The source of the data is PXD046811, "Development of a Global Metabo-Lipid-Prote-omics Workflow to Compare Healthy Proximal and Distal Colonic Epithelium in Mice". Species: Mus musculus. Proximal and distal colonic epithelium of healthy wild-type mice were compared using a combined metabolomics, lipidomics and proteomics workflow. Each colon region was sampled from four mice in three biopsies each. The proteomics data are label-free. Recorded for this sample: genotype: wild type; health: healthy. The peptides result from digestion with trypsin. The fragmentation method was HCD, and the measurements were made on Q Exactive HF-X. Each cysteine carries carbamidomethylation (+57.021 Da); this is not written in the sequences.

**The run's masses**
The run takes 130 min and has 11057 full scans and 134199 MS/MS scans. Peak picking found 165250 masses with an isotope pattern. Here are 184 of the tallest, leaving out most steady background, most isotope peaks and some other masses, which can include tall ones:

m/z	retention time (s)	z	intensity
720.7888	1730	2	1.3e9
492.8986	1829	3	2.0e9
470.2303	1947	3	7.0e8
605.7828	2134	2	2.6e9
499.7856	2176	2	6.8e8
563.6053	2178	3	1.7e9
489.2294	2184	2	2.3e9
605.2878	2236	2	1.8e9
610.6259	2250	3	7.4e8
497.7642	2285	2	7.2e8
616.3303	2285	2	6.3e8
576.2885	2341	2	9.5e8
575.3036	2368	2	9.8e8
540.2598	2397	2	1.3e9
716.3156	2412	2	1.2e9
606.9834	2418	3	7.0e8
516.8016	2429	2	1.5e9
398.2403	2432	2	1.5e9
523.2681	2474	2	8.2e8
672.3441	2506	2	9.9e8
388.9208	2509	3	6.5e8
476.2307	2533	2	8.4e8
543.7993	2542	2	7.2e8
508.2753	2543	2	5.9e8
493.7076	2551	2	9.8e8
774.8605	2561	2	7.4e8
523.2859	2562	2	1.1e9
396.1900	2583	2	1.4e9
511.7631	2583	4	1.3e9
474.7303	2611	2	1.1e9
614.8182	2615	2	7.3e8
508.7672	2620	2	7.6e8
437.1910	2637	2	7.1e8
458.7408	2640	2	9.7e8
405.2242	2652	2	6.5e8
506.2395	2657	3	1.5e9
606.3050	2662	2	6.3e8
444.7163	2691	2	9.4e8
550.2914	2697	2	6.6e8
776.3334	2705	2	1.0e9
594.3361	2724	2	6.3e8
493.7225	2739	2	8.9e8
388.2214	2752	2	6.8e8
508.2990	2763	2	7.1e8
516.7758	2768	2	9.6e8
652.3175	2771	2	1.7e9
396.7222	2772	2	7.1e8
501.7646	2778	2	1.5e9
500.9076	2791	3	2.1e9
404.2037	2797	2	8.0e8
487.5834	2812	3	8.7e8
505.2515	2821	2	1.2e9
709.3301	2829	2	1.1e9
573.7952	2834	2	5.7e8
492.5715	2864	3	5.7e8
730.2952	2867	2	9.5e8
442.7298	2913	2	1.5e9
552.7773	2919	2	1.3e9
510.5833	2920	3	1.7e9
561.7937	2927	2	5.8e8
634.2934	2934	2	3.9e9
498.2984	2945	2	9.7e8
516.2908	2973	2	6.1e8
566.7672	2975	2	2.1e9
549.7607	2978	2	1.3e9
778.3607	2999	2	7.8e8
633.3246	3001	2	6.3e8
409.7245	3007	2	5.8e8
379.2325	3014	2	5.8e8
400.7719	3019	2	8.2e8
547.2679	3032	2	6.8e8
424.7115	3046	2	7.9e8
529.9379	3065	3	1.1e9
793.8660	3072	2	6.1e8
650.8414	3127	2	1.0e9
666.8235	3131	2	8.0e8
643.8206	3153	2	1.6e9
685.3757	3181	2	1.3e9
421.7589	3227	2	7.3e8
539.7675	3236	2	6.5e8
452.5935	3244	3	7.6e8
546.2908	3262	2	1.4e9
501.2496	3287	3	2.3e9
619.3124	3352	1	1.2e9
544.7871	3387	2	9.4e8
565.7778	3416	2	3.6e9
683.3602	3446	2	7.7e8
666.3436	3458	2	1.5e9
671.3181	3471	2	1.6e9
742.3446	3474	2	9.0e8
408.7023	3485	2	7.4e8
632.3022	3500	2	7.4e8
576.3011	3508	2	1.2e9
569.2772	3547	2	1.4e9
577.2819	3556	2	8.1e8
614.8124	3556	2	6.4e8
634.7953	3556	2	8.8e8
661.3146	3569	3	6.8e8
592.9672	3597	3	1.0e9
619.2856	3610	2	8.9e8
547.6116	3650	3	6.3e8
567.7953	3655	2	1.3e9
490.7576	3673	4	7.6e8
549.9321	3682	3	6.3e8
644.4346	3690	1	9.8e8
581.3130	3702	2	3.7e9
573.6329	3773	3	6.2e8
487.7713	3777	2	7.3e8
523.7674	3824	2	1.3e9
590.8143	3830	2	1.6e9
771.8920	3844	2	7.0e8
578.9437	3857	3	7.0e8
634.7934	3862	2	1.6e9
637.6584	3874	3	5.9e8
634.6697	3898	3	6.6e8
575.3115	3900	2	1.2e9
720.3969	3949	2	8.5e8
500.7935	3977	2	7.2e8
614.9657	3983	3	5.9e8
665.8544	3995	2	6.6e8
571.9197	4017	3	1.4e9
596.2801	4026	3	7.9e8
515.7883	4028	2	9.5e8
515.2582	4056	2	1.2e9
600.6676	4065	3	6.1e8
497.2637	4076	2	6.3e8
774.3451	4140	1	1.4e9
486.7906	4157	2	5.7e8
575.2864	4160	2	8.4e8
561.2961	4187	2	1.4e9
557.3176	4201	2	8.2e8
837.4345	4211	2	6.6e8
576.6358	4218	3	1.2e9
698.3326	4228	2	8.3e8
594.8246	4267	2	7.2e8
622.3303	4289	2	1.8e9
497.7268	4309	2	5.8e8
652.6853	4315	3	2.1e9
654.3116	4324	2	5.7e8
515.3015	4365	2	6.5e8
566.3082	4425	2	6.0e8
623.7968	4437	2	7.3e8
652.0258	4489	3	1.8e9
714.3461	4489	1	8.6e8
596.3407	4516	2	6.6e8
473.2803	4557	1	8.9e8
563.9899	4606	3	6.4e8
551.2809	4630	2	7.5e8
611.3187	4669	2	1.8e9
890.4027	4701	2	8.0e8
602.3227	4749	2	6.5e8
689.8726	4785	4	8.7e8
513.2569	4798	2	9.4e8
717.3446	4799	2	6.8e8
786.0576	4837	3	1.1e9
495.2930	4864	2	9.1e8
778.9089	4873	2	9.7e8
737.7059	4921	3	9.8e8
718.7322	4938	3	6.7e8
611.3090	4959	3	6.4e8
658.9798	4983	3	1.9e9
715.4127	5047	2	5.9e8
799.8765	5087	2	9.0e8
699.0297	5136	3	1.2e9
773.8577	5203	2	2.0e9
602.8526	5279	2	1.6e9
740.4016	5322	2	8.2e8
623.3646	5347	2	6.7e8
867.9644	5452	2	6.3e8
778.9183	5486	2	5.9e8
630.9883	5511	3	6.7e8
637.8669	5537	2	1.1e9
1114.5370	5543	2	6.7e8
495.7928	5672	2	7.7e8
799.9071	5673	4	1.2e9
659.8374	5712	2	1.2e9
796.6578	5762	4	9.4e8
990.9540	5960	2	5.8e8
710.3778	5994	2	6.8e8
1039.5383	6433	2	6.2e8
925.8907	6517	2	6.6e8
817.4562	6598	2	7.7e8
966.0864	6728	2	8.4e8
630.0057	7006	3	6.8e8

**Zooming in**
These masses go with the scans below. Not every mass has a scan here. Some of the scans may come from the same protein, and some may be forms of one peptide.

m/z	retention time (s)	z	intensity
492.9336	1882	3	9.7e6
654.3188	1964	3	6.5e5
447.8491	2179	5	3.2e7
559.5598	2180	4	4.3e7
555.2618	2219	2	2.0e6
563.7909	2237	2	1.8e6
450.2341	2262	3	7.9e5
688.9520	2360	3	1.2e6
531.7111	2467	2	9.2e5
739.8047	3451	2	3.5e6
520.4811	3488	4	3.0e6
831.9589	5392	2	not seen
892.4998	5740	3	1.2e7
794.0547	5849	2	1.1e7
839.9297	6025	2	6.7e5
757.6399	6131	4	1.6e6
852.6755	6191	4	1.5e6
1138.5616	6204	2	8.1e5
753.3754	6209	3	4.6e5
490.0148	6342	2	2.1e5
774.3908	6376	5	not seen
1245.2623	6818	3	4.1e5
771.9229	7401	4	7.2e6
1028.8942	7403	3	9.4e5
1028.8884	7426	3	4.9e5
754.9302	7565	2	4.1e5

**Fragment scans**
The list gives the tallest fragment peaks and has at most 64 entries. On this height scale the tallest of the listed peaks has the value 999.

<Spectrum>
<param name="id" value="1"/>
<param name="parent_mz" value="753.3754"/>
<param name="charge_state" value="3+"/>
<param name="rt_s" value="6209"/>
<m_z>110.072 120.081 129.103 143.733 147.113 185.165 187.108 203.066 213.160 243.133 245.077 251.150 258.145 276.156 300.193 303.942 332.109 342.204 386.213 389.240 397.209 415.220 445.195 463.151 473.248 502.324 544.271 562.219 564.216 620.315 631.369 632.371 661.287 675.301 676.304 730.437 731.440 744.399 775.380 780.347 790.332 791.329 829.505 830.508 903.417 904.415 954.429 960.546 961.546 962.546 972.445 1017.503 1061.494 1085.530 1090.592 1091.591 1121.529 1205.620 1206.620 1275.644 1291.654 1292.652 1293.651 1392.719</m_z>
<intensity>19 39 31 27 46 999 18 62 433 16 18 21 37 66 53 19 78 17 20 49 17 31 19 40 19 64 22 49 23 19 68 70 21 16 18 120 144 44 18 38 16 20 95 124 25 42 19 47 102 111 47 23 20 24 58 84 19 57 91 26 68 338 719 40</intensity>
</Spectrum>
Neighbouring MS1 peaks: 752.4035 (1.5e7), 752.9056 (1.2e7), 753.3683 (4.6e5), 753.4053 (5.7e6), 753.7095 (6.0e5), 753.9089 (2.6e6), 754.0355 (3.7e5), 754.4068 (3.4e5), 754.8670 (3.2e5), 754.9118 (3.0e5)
Suggested sequence: not identified

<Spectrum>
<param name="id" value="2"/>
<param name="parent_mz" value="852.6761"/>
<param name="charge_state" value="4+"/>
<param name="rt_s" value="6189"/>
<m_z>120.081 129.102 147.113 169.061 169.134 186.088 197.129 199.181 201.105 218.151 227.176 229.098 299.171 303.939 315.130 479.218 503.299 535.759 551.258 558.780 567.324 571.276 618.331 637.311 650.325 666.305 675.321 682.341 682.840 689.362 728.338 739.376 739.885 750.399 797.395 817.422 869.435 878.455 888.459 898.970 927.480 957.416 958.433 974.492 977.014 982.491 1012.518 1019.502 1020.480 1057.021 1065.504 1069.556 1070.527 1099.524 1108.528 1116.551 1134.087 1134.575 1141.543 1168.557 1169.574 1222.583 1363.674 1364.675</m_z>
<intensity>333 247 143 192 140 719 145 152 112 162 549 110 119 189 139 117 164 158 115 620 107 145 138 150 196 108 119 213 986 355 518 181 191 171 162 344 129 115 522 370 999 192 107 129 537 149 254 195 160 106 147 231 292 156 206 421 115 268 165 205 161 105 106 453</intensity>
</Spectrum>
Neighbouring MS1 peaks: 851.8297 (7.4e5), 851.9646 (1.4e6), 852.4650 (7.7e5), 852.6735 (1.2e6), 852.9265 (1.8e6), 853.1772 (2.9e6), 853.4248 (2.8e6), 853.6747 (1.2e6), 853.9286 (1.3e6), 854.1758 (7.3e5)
Suggested sequence: DNLHAVFCLAENAVGPNATRPDDIHLLYSGK (90%)
Protein: Probable aminopeptidase NPEPL1 (Npepl1, Q6NSR8)
Interpreted peaks: 120.081 = imm. F | 129.102 = y1-H2O | 147.113 = y1 | 315.130 = internal AEN | 479.218 = b8^2 | 535.759 = b9^2 | 551.258 = b5 | 571.276 = b10^2 | 650.325 = b6 | 728.338 = b13^2 | 797.395 = b7 | 898.970 = y16^2 | 927.480 = y17^2 | 957.416 = b8 | 977.014 = y18^2 | 1069.556 = y20^2 | 1134.087 = y21^2 | 1141.543 = b10

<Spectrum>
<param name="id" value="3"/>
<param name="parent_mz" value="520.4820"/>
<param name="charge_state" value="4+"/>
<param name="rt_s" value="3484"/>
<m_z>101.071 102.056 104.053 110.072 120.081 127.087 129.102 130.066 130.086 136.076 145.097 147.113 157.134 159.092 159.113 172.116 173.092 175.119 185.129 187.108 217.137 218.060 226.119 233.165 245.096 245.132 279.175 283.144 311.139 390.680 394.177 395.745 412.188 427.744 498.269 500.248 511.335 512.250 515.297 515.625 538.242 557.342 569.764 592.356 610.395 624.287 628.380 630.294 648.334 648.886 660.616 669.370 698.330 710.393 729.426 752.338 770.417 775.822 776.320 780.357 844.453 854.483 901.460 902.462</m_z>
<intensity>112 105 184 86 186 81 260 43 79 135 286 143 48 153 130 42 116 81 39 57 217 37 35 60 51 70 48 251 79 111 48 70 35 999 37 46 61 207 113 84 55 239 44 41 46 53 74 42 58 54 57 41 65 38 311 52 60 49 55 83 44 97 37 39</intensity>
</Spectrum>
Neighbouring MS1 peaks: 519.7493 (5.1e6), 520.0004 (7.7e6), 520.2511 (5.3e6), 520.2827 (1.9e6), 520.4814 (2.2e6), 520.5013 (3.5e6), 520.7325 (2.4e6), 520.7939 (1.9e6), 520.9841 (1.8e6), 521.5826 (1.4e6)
Suggested sequence: VWDKSESGDWHCTASWK (90%)
Protein: Nucleoporin SEH1 (Seh1l, Q8R2U0)
Interpreted peaks: 102.056 = imm. E | 110.072 = imm. H | 129.102 = y1-H2O | 130.086 = y1-NH3 | 147.113 = y1 | 159.092 = imm. W | 512.250 = b4-NH3 | 538.242 = y8^2 | 660.616 = y16^3 | 752.338 = y6 | 775.822 = y13^2 | 776.320 = y13^2 M+1
Likely interfering peptide: FYTAPTAIR/2 at m/z 520.28, with 175.119 = y1 | 311.139 = b2 | 412.188 = b3 | 557.342 = y5 | 628.380 = y6 | 729.426 = y7

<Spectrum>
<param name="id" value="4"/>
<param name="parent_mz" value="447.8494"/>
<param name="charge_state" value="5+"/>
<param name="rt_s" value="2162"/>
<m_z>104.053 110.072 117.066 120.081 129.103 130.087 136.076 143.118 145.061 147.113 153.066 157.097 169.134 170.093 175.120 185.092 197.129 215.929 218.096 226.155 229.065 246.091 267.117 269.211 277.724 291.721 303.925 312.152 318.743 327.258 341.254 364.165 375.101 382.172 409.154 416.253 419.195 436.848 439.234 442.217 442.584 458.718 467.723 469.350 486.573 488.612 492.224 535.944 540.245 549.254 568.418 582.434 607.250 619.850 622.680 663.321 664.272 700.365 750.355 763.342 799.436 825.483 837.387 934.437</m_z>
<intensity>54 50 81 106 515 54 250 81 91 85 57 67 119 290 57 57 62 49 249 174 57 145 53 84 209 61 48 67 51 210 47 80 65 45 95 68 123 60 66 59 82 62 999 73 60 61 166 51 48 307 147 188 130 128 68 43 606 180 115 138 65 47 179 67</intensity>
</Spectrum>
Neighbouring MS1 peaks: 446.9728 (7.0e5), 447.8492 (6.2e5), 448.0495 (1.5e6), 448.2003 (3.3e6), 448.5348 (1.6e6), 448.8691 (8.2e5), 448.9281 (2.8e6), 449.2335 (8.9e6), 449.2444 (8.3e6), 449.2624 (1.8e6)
Suggested sequence: SGPKPFSAPKPQTSPSPKPATK (90%)
Protein: Adenylyl cyclase-associated protein 1 (Cap1, P40124)
Interpreted peaks: 117.066 = a2 | 120.081 = imm. F | 129.103 = y1-H2O | 130.087 = y1-NH3 | 145.061 = b2 | 147.113 = y1 | 416.253 = y4 | 488.612 = y14^3 | 619.850 = y12^2 | 622.680 = y18^3 | 825.483 = y8

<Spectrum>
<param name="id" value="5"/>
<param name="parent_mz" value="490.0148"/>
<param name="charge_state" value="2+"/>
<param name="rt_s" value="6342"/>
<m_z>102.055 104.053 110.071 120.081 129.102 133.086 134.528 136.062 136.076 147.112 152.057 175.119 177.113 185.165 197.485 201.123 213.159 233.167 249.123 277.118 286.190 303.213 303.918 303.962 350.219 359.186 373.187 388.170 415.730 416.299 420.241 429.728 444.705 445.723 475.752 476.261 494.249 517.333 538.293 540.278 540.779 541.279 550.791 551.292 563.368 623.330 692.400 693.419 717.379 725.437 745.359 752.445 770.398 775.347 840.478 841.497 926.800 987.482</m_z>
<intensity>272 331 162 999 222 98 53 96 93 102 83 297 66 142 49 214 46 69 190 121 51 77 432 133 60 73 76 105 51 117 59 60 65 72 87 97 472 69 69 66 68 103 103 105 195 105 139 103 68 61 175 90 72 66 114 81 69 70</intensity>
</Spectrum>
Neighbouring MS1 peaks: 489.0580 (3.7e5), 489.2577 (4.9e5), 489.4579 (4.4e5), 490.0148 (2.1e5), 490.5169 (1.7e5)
Suggested sequence: no confident match

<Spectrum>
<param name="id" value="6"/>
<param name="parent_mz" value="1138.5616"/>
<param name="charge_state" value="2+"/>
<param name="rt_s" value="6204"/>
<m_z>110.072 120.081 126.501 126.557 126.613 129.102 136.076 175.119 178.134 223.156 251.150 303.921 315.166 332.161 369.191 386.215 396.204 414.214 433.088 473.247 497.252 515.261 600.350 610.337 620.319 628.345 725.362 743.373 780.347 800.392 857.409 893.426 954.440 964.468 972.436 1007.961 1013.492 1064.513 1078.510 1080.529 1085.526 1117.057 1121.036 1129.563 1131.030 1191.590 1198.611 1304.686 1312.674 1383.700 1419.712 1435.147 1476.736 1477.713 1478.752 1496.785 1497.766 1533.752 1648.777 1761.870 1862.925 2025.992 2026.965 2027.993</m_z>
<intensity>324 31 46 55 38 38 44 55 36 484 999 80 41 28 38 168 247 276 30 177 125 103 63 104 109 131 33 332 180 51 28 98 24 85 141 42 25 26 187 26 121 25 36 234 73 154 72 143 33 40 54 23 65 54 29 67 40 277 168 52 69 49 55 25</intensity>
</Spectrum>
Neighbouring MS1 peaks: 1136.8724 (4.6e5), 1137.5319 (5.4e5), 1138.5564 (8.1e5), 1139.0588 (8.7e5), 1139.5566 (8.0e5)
Suggested sequence: HLYTLDGGDIINALCFSPNR (99%)
Protein: Small ribosomal subunit protein RACK1 (Rack1, P68040)
Interpreted peaks: 110.072 = imm. H | 120.081 = imm. F | 136.076 = imm. Y | 175.119 = y1 | 223.156 = a2 | 251.150 = b2 | 332.161 = internal FSP | 369.191 = y3-NH3 | 386.215 = y3 | 396.204 = b3-H2O | 414.214 = b3 | 473.247 = y4 | 497.252 = b4-H2O | 515.261 = b4 | 600.350 = a5 | 610.337 = b5-H2O | 620.319 = y5 | 628.345 = b5 | 725.362 = b6-H2O | 743.373 = b6 | 780.347 = y6 | 800.392 = b7 | 857.409 = b8 | 893.426 = y7 | 954.440 = b9-H2O | 964.468 = y8 | 972.436 = b9 | 1013.492 = y18^2 | 1078.510 = y9 | 1085.526 = b10 | 1129.563 = parent-H2O^2 | 1191.590 = y10 | 1198.611 = b11 | 1304.686 = y11 | 1312.674 = b12 | 1383.700 = b13 | 1419.712 = y12 | 1476.736 = y13 | 1478.752 = b14-H2O | 1496.785 = b14 | 1533.752 = y14 | 1648.777 = y15 | 1761.870 = y16 | 1862.925 = y17 | 2025.992 = y18

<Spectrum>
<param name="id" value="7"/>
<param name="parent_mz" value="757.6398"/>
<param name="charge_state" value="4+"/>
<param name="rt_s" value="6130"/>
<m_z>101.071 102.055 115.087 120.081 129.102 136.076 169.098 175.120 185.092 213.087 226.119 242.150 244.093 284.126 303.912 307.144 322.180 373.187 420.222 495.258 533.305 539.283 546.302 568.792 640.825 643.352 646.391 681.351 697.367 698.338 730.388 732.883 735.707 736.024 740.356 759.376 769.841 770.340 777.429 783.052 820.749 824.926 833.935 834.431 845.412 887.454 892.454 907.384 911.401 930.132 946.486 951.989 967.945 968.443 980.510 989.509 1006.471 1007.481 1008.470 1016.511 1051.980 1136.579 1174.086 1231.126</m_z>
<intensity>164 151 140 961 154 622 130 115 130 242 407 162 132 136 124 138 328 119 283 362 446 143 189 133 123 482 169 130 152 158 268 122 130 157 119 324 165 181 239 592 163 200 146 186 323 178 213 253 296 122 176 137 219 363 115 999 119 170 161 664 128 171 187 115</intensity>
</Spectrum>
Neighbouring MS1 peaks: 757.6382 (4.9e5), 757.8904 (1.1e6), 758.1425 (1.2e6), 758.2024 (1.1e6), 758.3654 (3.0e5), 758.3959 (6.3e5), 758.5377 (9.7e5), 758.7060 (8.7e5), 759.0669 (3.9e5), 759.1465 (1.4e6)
Suggested sequence: GTLKGHN[+0.9840]GWVTQIATTPQFPDMILSASR (75%); alternatively anything else (25%)
Protein: Small ribosomal subunit protein RACK1 (Rack1, P68040), if the peptide is right
Interpreted peaks: 101.071 = imm. Q | 120.081 = imm. F | 175.120 = y1 | 373.187 = internal PQF | 420.222 = y4 | 495.258 = y9^2 | 533.305 = y5 | 568.792 = y10^2 | 640.825 = b12^2 | 646.391 = y6 | 681.351 = y12^2 | 697.367 = b13^2 | 732.883 = b14^2 | 777.429 = y7 | 824.926 = b16-H2O^2 | 833.935 = b16^2 | 834.431 = b16^2 M+1 | 892.454 = y8 | 946.486 = b18^2 | 980.510 = y18-NH3^2 | 989.509 = y9 | 1136.579 = y10

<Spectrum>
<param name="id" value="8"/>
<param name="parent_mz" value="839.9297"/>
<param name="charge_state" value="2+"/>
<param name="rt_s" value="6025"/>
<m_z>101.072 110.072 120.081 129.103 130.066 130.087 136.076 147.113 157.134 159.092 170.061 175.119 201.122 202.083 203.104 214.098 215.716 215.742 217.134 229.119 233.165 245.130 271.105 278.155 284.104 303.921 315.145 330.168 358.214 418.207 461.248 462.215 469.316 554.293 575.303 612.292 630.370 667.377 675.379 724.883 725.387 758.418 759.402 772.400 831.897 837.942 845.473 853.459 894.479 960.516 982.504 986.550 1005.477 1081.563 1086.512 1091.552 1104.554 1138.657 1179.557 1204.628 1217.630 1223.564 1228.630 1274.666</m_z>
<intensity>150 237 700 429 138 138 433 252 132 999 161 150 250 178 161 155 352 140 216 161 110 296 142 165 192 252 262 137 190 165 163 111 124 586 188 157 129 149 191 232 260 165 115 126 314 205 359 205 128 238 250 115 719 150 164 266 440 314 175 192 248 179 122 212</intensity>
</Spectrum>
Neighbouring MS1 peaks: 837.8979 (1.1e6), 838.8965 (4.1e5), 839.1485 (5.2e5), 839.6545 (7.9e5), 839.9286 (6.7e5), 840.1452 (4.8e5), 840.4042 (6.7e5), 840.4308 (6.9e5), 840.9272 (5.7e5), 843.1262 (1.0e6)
Suggested sequence: GAWFLVCSGALVNER (90%)
Protein: Inactive serine protease PAMR1 (Pamr1, Q8BU25)
Interpreted peaks: 101.072 = a2 | 120.081 = imm. F | 159.092 = imm. W | 175.119 = y1 | 315.145 = b3 | 418.207 = y3 | 462.215 = b4 | 575.303 = b5 | 758.418 = y7 | 1005.477 = y9 | 1104.554 = y10 | 1217.630 = y11

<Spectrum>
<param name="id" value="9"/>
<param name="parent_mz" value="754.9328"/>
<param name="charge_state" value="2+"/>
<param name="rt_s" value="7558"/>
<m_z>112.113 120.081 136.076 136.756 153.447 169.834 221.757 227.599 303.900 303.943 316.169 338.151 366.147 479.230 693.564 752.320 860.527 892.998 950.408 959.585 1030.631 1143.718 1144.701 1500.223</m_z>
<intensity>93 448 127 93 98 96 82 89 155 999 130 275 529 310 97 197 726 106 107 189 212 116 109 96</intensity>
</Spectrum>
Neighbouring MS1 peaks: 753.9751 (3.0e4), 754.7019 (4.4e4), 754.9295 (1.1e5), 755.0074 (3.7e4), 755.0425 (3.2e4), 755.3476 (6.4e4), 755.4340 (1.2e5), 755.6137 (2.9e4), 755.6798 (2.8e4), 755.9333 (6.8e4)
Suggested sequence: not identified

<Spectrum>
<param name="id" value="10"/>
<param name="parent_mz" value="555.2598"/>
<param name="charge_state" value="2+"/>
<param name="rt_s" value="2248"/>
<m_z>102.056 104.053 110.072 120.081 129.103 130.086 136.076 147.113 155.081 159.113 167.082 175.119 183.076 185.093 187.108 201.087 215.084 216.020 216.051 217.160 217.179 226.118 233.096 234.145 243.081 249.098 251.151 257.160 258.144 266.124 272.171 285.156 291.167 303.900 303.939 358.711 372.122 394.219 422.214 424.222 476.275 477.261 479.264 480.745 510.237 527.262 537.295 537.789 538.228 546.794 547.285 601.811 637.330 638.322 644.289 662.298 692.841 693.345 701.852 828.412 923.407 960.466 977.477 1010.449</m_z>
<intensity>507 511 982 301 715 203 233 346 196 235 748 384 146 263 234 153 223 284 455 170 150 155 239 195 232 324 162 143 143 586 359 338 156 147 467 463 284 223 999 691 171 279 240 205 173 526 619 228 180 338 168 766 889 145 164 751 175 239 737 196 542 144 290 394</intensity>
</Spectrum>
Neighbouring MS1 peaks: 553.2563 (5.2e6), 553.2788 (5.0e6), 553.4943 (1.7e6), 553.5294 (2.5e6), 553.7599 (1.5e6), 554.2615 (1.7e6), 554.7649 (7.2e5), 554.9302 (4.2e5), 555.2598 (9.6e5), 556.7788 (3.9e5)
Suggested sequence: VSGGFPEDSSK (99%)
Protein: Syntaxin-7 (Stx7, O70439)
Interpreted peaks: 102.056 = imm. E | 120.081 = imm. F | 129.103 = y1-H2O | 130.086 = y1-NH3 | 147.113 = y1 | 159.113 = a2 | 187.108 = b2 | 226.118 = b3-H2O | 234.145 = y2 | 527.262 = b6-H2O | 644.289 = y6-H2O | 662.298 = y6 | 923.407 = y9 | 1010.449 = y10

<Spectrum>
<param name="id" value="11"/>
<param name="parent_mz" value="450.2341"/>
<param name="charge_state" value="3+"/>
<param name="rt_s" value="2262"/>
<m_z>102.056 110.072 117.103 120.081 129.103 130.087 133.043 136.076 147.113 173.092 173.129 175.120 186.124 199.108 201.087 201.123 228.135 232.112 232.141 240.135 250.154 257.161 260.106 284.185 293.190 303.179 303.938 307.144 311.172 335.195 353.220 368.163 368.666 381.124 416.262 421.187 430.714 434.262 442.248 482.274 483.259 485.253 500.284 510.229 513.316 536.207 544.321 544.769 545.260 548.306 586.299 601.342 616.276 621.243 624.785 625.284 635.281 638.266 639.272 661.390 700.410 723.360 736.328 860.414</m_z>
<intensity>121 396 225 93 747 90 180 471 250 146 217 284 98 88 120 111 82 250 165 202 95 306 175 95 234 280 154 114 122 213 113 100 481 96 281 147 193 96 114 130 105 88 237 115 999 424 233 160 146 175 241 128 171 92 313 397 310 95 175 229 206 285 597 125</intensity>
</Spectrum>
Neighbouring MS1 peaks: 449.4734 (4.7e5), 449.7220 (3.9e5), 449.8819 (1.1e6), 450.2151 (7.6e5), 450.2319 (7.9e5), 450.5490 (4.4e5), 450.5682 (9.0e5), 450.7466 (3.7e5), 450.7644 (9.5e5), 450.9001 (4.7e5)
Suggested sequence: GKINSITVDNCK (99%)
Protein: Adenylyl cyclase-associated protein 1 (Cap1, P40124)
Interpreted peaks: 129.103 = y1-H2O | 130.087 = y1-NH3 | 133.043 = imm. C(cam) | 147.113 = y1 | 186.124 = b2 | 307.144 = y2 | 368.666 = y6^2 | 421.187 = y3 | 482.274 = b5-H2O | 483.259 = b5-NH3 | 500.284 = b5 | 536.207 = y4 | 635.281 = y5 | 736.328 = y6
Likely interfering peptide: VCVEHHTFYR/3 at m/z 449.88, with 175.120 = y1 | 260.106 = b2 | 485.253 = y3 | 586.299 = y4 | 723.360 = y5 | 860.414 = y6

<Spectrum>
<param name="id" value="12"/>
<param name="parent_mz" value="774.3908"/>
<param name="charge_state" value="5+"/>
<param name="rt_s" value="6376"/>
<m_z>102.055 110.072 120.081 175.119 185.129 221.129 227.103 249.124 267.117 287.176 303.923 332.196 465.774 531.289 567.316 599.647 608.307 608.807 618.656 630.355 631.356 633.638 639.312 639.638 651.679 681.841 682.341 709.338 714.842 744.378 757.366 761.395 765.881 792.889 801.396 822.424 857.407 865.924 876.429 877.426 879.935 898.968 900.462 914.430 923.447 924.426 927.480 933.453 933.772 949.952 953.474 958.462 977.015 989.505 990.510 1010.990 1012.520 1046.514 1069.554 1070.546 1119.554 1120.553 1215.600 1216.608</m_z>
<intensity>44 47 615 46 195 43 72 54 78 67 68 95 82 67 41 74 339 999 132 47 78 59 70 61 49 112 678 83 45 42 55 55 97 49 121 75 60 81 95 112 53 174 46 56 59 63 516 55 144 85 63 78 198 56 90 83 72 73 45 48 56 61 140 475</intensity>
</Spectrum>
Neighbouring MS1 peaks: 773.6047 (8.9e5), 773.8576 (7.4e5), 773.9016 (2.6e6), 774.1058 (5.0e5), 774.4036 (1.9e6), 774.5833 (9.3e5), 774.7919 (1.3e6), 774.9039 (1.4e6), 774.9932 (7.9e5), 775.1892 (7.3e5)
Compared with scan 2, this peptide measures about 460.24 Da heavier. The peaks in common include scan 2's y16^2, y17^2, y18^2 and y20^2. Shifted by that mass, divided by the ion's charge: that scan's b8^2 to 709.338 (b12^2 here), b9^2 to 765.881 (b13^2 here), b10^2 to 801.396 (b14^2 here), b13^2 to 958.462 (b17^2 here).
Suggested sequence: QGFKDNLHAVFCLAENAVGPNATRPDDIHLLYSGK (90%)
Protein: Probable aminopeptidase NPEPL1 (Npepl1, Q6NSR8)
Interpreted peaks: 102.055 = imm. E | 110.072 = imm. H | 120.081 = imm. F | 465.774 = y8^2 | 567.316 = y5 | 599.647 = y16^3 | 618.656 = y17^3 | 639.312 = b17^3 | 651.679 = y18^3 | 709.338 = b12^2 | 757.366 = b13-NH3^2 | 765.881 = b13^2 | 792.889 = b14-NH3^2 | 801.396 = b14^2 | 857.407 = b15-NH3^2 | 865.924 = b15^2 | 898.968 = y16^2 | 914.430 = b16-NH3^2 | 927.480 = y17^2 | 949.952 = b17-NH3^2 | 958.462 = b17^2 | 977.015 = y18^2 | 1069.554 = y20^2
Likely interfering peptide: LAFPELDMVDLQR/2 at m/z 773.90, with 175.119 = y1 | 185.129 = b2 | 332.196 = b3 | 531.289 = y4 | 630.355 = y5 | 761.395 = y6 | 876.429 = y7 | 989.505 = y8 | 1215.600 = y10

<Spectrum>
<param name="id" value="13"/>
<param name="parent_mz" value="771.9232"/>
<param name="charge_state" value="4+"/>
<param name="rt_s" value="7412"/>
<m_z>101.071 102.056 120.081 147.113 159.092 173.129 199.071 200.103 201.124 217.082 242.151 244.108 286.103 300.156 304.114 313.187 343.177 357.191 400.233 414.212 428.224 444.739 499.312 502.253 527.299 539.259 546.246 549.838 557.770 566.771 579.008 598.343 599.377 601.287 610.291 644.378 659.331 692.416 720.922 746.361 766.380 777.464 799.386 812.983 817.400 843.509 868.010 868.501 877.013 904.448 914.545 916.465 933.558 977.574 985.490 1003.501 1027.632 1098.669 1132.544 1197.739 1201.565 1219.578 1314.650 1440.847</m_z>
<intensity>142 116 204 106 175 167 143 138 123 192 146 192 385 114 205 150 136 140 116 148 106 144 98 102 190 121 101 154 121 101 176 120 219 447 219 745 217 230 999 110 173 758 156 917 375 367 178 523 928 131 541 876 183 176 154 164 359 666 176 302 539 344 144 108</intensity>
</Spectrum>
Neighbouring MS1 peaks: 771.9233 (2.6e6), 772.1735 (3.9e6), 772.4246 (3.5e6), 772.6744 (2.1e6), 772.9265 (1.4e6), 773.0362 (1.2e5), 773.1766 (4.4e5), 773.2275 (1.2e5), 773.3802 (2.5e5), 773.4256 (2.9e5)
Suggested sequence: FFNHLSAVSESIQALGWVALAAKPGPFVK (99%)
Protein: Adenylyl cyclase-associated protein 1 (Cap1, P40124)
Interpreted peaks: 101.071 = imm. Q | 102.056 = imm. E | 120.081 = imm. F | 147.113 = y1 | 159.092 = imm. W | 173.129 = internal LS-CO | 199.071 = internal SE-H2O | 200.103 = internal QA | 201.124 = internal LS | 217.082 = internal SE | 242.151 = internal IQ | 244.108 = internal GW | 286.103 = internal SES-H2O | 304.114 = internal SES | 313.187 = internal IQA | 343.177 = internal GWV | 357.191 = internal LGW | 414.212 = internal GWVA | 502.253 = b9^2 | 546.246 = b4 | 549.838 = y11^2 | 557.770 = b10-H2O^2 | 566.771 = b10^2 | 599.377 = y12^2 | 601.287 = b11-H2O^2 | 610.291 = b11^2 | 644.378 = y6 | 659.331 = b5 | 692.416 = y13^2 | 720.922 = y14^2 | 746.361 = b6 | 766.380 = b14^2 | 777.464 = y15^2 | 799.386 = b7-H2O | 812.983 = y16^2 | 817.400 = b7 | 843.509 = y8 | 868.501 = y17-NH3^2 | 877.013 = y17^2 | 914.545 = y9 | 916.465 = b8 | 933.558 = y18^2 | 985.490 = b9-H2O | 1003.501 = b9 | 1027.632 = y10 | 1098.669 = y11 | 1132.544 = b10 | 1197.739 = y12 | 1201.565 = b11-H2O | 1219.578 = b11 | 1314.650 = b12-H2O | 1440.847 = y14

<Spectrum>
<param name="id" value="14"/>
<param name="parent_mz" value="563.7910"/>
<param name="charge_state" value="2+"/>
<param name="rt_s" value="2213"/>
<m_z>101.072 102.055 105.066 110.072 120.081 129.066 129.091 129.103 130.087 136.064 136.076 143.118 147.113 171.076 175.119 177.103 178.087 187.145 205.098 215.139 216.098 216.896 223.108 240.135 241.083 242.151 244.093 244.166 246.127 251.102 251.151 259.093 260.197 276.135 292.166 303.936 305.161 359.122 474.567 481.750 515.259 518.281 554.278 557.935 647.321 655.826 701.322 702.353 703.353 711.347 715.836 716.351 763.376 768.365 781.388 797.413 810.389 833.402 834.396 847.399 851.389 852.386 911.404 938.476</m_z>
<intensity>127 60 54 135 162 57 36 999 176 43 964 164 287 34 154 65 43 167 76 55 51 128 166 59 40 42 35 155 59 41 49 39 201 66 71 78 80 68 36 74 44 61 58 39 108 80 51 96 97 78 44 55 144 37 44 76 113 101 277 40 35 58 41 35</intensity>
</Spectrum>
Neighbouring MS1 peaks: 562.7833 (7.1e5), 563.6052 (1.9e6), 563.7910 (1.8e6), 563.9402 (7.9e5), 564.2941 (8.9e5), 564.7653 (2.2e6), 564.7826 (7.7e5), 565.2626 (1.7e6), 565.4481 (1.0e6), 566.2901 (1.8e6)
Suggested sequence: no peptide assigned

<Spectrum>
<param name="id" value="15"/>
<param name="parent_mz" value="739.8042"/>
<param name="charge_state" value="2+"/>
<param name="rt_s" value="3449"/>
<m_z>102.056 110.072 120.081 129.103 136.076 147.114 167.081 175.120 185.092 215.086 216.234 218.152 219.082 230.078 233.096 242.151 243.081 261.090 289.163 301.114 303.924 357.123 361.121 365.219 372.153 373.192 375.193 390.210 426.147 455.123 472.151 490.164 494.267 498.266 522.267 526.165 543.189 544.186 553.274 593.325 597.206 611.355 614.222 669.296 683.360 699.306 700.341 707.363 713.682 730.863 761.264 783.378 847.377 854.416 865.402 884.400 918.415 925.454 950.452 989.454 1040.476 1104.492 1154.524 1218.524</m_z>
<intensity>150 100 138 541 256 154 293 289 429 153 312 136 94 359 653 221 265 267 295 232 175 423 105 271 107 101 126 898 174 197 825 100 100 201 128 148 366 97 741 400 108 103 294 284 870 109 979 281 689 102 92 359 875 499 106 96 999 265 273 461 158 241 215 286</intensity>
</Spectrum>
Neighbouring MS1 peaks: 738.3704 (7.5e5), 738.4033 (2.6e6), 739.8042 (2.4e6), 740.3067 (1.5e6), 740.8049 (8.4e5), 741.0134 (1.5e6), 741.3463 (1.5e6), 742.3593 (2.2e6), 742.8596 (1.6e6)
Suggested sequence: EMNDAAM[+15.9949]FYTNR (99%)
Protein: Adenylyl cyclase-associated protein 1 (Cap1, P40124)
Interpreted peaks: 102.056 = a1 | 120.081 = imm. F | 136.076 = imm. Y | 175.120 = y1 | 219.082 = internal AM[+15.9949] | 230.078 = internal ND | 233.096 = a2 | 243.081 = b2-H2O | 261.090 = b2 | 289.163 = y2 | 301.114 = internal NDA | 357.123 = b3-H2O | 361.121 = internal MND | 372.153 = internal NDAA | 390.210 = y3 | 472.151 = b4-H2O | 490.164 = b4 | 543.189 = b5-H2O | 553.274 = y4 | 614.222 = b6-H2O | 700.341 = y5 | 761.264 = b7-H2O | 783.378 = y6-CH4SO | 847.377 = y6 | 854.416 = y7-CH4SO | 918.415 = y7 | 925.454 = y8-CH4SO | 989.454 = y8 | 1040.476 = y9-CH4SO | 1154.524 = y10-CH4SO | 1218.524 = y10

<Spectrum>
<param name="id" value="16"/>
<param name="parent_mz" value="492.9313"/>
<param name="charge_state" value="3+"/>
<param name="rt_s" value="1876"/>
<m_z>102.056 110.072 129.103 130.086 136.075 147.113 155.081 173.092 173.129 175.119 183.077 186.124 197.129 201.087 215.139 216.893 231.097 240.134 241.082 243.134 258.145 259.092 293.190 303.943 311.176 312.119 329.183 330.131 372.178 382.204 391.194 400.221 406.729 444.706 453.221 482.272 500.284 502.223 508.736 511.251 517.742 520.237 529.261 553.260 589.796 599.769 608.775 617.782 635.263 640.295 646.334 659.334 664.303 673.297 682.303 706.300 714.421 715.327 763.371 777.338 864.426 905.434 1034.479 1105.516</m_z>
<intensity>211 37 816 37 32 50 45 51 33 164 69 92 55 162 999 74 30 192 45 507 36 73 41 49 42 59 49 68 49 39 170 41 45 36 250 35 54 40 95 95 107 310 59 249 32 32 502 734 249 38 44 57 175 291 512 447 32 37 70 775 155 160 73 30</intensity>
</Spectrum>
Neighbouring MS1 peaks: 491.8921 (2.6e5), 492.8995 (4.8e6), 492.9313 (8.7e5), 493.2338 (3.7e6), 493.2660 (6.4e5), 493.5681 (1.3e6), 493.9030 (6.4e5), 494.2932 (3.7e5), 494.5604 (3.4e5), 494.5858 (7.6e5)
Compared with scan 11, the neutral mass is about 128.09 Da heavier. The peaks in common include that scan's b2, b5 and y1. Shifted by that mass: scan 11's y4 to 664.303 (y5 here), y5 to 763.371 (y6 here), y6 to 864.426 (y7 here).
Suggested sequence: GKINSITVDNCKK (90%)
Protein: Adenylyl cyclase-associated protein 1 (Cap1, P40124)
Interpreted peaks: 129.103 = y1-H2O | 130.086 = y1-NH3 | 147.113 = y1 | 186.124 = b2 | 482.272 = b5-H2O | 500.284 = b5 | 589.796 = y10^2 | 646.334 = y11^2 | 664.303 = y5 | 714.421 = b7 | 763.371 = y6 | 864.426 = y7
Likely interfering peptide: LEEAEKAADESER/3 at m/z 492.90, with 175.119 = y1 | 243.134 = b2 | 372.178 = b3 | 391.194 = y3 | 520.237 = y4 | 635.263 = y5 | 706.300 = y6 | 777.338 = y7 | 905.434 = y8 | 1034.479 = y9 | 1105.516 = y10

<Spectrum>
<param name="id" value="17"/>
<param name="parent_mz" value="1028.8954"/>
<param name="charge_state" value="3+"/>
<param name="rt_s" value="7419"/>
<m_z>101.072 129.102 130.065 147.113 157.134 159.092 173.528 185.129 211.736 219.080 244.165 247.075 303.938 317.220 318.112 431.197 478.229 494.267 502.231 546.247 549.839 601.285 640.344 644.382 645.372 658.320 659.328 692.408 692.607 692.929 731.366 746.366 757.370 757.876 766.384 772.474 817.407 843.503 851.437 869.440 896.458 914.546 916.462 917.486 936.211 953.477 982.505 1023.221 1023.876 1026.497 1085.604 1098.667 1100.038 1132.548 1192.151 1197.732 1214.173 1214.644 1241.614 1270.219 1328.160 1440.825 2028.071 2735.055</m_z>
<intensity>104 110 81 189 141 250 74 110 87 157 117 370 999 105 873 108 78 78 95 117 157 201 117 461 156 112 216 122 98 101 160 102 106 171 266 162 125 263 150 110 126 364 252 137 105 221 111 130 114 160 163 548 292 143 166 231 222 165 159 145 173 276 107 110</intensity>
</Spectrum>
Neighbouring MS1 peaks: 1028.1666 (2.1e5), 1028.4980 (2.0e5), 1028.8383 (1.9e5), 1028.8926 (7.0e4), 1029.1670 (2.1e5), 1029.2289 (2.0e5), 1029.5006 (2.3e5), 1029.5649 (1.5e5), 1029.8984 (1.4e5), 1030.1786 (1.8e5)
Same neutral mass as scan 13, at another charge and at about the same time. Shared peaks include that scan's y6, y8, y9, y11, y11^2, y12, y13^2 and y14.
Suggested sequence: FFNHLSAVSESIQALGWVALAAKPGPFVK (99%)
Protein: Adenylyl cyclase-associated protein 1 (Cap1, P40124)
Interpreted peaks: 101.072 = imm. Q | 129.102 = y1-H2O | 147.113 = y1 | 157.134 = internal AL-CO | 159.092 = imm. W | 185.129 = internal AL | 546.247 = b4 | 549.839 = y11^2 | 601.285 = b11-H2O^2 | 644.382 = y6 | 658.320 = b12-NH3^2 | 659.328 = b5 | 692.408 = y13^2 | 746.366 = b6 | 757.370 = b14-H2O^2 | 757.876 = b14-NH3^2 | 766.384 = b14^2 | 772.474 = y7 | 817.407 = b7 | 843.503 = y8 | 851.437 = b16^2 | 914.546 = y9 | 916.462 = b8 | 1023.221 = parent-NH3^3 | 1098.667 = y11 | 1132.548 = b10 | 1197.732 = y12 | 1270.219 = y25^2 | 1440.825 = y14

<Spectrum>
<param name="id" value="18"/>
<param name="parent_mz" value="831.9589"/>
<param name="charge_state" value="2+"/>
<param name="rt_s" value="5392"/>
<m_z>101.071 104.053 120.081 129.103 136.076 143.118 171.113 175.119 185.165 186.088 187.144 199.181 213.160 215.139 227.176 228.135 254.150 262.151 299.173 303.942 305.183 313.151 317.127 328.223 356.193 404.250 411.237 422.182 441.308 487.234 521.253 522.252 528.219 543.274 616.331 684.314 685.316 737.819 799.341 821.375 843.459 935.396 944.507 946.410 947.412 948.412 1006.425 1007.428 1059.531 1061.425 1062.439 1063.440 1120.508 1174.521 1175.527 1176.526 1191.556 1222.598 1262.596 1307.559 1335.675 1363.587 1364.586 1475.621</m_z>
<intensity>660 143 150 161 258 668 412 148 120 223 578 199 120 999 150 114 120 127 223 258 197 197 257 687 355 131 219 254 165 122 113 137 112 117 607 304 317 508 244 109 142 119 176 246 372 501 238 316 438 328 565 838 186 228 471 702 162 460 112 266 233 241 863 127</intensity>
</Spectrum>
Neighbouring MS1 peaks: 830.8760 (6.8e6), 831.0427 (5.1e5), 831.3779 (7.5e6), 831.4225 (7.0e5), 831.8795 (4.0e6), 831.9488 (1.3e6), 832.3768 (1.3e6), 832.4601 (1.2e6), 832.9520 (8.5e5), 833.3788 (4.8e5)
Suggested sequence: TIILYDTNLPDVSAK (90%)
Protein: Ketohexokinase (Khk, P97328)
Interpreted peaks: 129.103 = y1-H2O | 136.076 = imm. Y | 187.144 = a2 | 215.139 = b2 | 305.183 = y3 | 328.223 = b3 | 404.250 = y4 | 441.308 = b4 | 616.331 = y6 | 843.459 = y8 | 944.507 = y9 | 1059.531 = y10 | 1222.598 = y11 | 1335.675 = y12
Likely interfering peptide: AVQGMLDFDYVCSR/2 at m/z 830.88, with 171.113 = b2 | 175.119 = y1 | 262.151 = y2 | 299.173 = b3 | 356.193 = b4 | 422.182 = y3 | 487.234 = b5 | 521.253 = y4 | 684.314 = y5 | 799.341 = y6 | 946.410 = y7 | 1174.521 = y9

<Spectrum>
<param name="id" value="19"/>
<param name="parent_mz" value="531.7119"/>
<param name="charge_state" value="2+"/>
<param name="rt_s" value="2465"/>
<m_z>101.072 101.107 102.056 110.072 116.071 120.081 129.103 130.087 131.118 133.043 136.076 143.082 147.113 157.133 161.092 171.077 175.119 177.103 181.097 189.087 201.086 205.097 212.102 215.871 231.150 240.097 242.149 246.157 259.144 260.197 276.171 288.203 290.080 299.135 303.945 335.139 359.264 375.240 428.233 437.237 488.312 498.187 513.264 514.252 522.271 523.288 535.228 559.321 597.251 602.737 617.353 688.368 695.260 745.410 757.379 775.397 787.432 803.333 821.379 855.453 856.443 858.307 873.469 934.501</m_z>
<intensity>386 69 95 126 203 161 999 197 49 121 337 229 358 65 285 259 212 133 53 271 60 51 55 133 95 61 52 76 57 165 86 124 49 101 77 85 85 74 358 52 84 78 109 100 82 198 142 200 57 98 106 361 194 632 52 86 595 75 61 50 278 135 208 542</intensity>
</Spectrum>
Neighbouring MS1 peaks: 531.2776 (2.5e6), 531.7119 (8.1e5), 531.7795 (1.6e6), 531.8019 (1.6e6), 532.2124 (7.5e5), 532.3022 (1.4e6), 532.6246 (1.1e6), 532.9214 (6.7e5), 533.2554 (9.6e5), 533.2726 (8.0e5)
Suggested sequence: GFYCAECR (90%)
Protein: Inactive serine protease PAMR1 (Pamr1, Q8BU25)
Interpreted peaks: 102.056 = imm. E | 120.081 = imm. F | 133.043 = imm. C(cam) | 136.076 = imm. Y | 175.119 = y1 | 177.103 = a2 | 205.097 = b2 | 535.228 = y4 | 695.260 = y5
Likely interfering peptide: STQGAEEVLK/2 at m/z 531.28, with 147.113 = y1 | 189.087 = b2 | 260.197 = y2 | 359.264 = y3 | 617.353 = y5 | 745.410 = y7 | 873.469 = y8

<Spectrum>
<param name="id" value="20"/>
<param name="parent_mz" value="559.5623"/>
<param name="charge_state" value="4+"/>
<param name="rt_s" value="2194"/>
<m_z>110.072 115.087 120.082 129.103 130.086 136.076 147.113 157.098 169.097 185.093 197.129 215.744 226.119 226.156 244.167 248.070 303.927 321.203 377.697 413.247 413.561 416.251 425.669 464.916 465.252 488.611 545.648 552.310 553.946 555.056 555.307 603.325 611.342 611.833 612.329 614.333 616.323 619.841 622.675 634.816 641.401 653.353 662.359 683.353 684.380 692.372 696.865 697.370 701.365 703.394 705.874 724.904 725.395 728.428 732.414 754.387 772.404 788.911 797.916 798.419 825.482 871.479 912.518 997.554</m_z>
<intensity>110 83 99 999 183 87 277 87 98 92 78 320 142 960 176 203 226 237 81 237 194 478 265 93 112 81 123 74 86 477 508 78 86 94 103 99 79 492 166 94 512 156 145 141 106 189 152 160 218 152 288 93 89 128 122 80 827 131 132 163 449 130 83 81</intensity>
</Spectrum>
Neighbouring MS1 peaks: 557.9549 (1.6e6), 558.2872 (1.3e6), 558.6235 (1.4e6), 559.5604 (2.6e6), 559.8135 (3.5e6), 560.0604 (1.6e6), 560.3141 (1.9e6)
Same neutral mass as scan 4, in a different charge state. Recurring here: that scan's y1, y4, y8, y12^2, y14^3 and y18^3.
Suggested sequence: SGPKPFSAPKPQTSPSPKPATK (99%)
Protein: Adenylyl cyclase-associated protein 1 (Cap1, P40124)
Interpreted peaks: 120.082 = imm. F | 129.103 = y1-H2O | 130.086 = y1-NH3 | 147.113 = y1 | 157.098 = internal SP-CO | 169.097 = internal AP | 185.093 = internal SP | 226.119 = internal PQ | 226.156 = internal PK | 321.203 = y6^2 | 377.697 = b8-H2O^2 | 413.247 = y8^2 | 413.561 = y12^3 | 416.251 = y4 | 488.611 = y14^3 | 555.056 = parent-H2O^4 | 555.307 = parent-NH3^4 | 603.325 = b12-NH3^2 | 611.833 = b12^2 | 614.333 = b6 | 619.841 = y12^2 | 622.675 = y18^3 | 641.401 = y6 | 653.353 = b13-H2O^2 | 662.359 = b13^2 | 683.353 = b7-H2O | 696.865 = b14-H2O^2 | 697.370 = b14-NH3^2 | 701.365 = b7 | 705.874 = b14^2 | 728.428 = y7 | 732.414 = y14^2 | 772.404 = b8 | 788.911 = b16-H2O^2 | 797.916 = b16^2 | 798.419 = b16^2 M+1 | 825.482 = y8 | 912.518 = y9 | 997.554 = b10

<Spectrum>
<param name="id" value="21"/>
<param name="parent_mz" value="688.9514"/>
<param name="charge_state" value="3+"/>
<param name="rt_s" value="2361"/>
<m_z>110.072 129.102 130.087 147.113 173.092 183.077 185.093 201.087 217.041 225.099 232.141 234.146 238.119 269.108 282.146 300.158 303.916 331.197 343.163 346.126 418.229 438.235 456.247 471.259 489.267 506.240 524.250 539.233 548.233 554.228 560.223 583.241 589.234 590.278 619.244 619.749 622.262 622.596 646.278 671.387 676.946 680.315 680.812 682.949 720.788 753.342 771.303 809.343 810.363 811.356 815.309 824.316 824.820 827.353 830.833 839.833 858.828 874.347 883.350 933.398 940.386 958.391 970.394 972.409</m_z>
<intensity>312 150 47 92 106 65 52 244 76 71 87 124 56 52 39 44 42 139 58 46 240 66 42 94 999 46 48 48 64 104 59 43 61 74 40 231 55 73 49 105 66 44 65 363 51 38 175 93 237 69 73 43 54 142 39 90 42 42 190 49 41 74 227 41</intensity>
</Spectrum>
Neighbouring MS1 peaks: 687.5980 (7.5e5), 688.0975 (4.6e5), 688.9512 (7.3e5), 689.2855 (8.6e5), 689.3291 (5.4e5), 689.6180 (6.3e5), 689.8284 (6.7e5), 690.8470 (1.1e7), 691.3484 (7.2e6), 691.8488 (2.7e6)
Suggested sequence: EAVSHTSDMHCGYGDSPSK (99%)
Protein: Adenylyl cyclase-associated protein 1 (Cap1, P40124)
Interpreted peaks: 110.072 = imm. H | 129.102 = y1-H2O | 130.087 = y1-NH3 | 147.113 = y1 | 173.092 = a2 | 183.077 = b2-H2O | 185.093 = internal SP | 201.087 = b2 | 225.099 = internal SH | 234.146 = y2 | 269.108 = internal MH | 282.146 = b3-H2O | 300.158 = b3 | 331.197 = y3 | 418.229 = y4 | 506.240 = b5-H2O | 524.250 = b5 | 548.233 = b10^2 | 554.228 = y10^2 | 589.234 = y16^3 | 590.278 = y6 | 619.244 = b11-H2O^2 | 619.749 = y11^2 | 622.262 = y17^3 | 622.596 = y17^3 M+1 | 682.949 = parent-H2O^3 | 753.342 = y7 | 771.303 = y14^2 | 809.343 = b8-H2O | 810.363 = y8 | 815.309 = b15-H2O^2 | 824.316 = b15^2 | 824.820 = b15^2 M+1 | 827.353 = b8 | 830.833 = y15-H2O^2 | 839.833 = y15^2 | 858.828 = b16-H2O^2 | 874.347 = y16-H2O^2 | 883.350 = y16^2 | 940.386 = b9-H2O | 958.391 = b9 | 970.394 = y9

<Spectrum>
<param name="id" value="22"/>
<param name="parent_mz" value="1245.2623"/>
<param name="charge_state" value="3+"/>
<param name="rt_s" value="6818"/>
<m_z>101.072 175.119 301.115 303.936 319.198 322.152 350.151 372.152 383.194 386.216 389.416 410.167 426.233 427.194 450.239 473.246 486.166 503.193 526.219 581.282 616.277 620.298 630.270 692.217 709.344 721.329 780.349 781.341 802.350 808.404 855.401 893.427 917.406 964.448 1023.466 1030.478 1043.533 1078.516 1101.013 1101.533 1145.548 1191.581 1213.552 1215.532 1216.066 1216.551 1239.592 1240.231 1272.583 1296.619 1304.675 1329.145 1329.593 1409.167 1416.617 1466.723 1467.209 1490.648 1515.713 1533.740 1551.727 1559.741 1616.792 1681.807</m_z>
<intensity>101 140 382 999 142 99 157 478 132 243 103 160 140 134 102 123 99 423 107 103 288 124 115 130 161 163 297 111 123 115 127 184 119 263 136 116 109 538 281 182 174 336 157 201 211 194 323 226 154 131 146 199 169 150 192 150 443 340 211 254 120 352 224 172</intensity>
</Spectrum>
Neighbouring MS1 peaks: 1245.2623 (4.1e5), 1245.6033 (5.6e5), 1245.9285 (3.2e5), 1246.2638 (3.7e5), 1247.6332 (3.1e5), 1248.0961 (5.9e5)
Relative to scan 6, the neutral mass is about 1457.66 Da heavier. Recurring here: scan 6's y4, y6, y7, y8, y9, y10, y11 and y14.
Suggested sequence: DGQAMLWDLNEGKHLYTLDGGDIINALCFSPNR (99%)
Protein: Small ribosomal subunit protein RACK1 (Rack1, P68040)
Interpreted peaks: 101.072 = imm. Q | 175.119 = y1 | 301.115 = b3 | 372.152 = b4 | 386.216 = y3 | 473.246 = y4 | 486.166 = b5-NH3 | 503.193 = b5 | 616.277 = b6 | 721.329 = b13-NH3^2 | 780.349 = y6 | 802.350 = b7 | 893.427 = y7 | 964.448 = y8 | 1030.478 = b9 | 1078.516 = y9 | 1101.013 = b19^2 | 1191.581 = y10 | 1215.532 = b22^2 | 1239.592 = parent-NH3^3 | 1304.675 = y11 | 1466.723 = y26^2 | 1515.713 = y14-H2O | 1533.740 = y14 | 1559.741 = y27^2 | 1681.807 = y29^2

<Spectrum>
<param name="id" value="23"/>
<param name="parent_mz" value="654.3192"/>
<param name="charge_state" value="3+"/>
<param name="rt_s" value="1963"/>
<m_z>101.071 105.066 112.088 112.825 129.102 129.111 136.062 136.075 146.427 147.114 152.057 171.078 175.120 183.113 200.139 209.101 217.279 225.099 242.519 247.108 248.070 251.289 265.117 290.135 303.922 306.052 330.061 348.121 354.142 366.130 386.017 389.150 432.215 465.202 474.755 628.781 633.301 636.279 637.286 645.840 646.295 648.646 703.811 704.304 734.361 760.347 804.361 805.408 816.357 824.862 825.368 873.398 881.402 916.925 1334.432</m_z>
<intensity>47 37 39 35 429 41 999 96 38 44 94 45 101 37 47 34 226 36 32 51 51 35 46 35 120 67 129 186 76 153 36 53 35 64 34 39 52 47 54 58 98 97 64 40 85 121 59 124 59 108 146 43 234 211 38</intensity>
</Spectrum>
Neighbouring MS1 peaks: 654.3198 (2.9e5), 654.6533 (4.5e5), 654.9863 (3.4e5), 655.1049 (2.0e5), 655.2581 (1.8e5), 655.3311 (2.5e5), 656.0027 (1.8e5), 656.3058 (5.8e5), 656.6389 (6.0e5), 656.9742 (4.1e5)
Suggested sequence: KAIEIDEQQGCKEQER (99%)
Protein: FGFR1 oncogene partner 2 homolog (Fgfr1op2, Q9CRA9)
Interpreted peaks: 101.071 = imm. Q | 112.088 = imm. R-NH3 | 175.120 = y1 | 183.113 = b2-NH3 | 200.139 = b2 | 432.215 = y3 | 637.286 = y10-H2O^2 | 646.295 = y10^2 | 648.646 = parent-NH3^3 | 703.811 = y11^2 | 760.347 = y12^2 | 816.357 = y13-NH3^2 | 824.862 = y13^2 | 825.368 = y13^2 M+1 | 881.402 = y14^2 | 916.925 = y15^2

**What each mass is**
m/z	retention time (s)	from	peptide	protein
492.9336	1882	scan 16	GKINSITVDNCKK	Cap1
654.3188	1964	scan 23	KAIEIDEQQGCKEQER	Fgfr1op2
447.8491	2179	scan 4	SGPKPFSAPKPQTSPSPKPATK	Cap1
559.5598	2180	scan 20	SGPKPFSAPKPQTSPSPKPATK	Cap1
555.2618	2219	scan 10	VSGGFPEDSSK	Stx7
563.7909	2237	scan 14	unlabelled	-
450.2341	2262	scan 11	GKINSITVDNCK	Cap1
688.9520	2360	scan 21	EAVSHTSDMHCGYGDSPSK	Cap1
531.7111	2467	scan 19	GFYCAECR	Pamr1
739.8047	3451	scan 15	EMNDAAM[+15.9949]FYTNR	Cap1
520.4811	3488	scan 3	VWDKSESGDWHCTASWK	Seh1l
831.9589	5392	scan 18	TIILYDTNLPDVSAK	Khk
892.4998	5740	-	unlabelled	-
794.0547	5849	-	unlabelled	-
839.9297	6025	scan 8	GAWFLVCSGALVNER	Pamr1
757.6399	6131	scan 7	GTLKGHN[+0.9840]GWVTQIATTPQFPDMILSASR (uncertain)	Rack1, if the peptide is right
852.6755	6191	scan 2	DNLHAVFCLAENAVGPNATRPDDIHLLYSGK	Npepl1
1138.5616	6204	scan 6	HLYTLDGGDIINALCFSPNR	Rack1
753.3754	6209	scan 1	unlabelled	-
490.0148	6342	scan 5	unlabelled	-
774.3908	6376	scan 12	QGFKDNLHAVFCLAENAVGPNATRPDDIHLLYSGK	Npepl1
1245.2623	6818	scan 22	DGQAMLWDLNEGKHLYTLDGGDIINALCFSPNR	Rack1
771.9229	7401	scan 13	FFNHLSAVSESIQALGWVALAAKPGPFVK	Cap1
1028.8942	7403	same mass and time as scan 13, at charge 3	FFNHLSAVSESIQALGWVALAAKPGPFVK	Cap1
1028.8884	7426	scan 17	FFNHLSAVSESIQALGWVALAAKPGPFVK	Cap1
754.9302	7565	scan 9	unlabelled	-

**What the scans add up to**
- Scans 2 and 12: 2 peptides of Probable aminopeptidase NPEPL1 (Npepl1, Q6NSR8). These scans cover residues 300-334 of its 524 residues.
- Scans 4, 11, 13, 15, 16, 17, 20 and 21: 6 peptides of Adenylyl cyclase-associated protein 1 (Cap1, P40124). These scans cover residues 19-37, 126-166, 294-315 and 364-376 of its 474 residues.
- Scans 6 and 22: 2 peptides of Small ribosomal subunit protein RACK1 (Rack1, P68040). These scans cover residues 213-245 of its 317 residues. Scan 7 may belong here too.
- Scans 8 and 19: 2 peptides of Inactive serine protease PAMR1 (Pamr1, Q8BU25). These scans cover residues 110-117 and 483-497 of its 720 residues.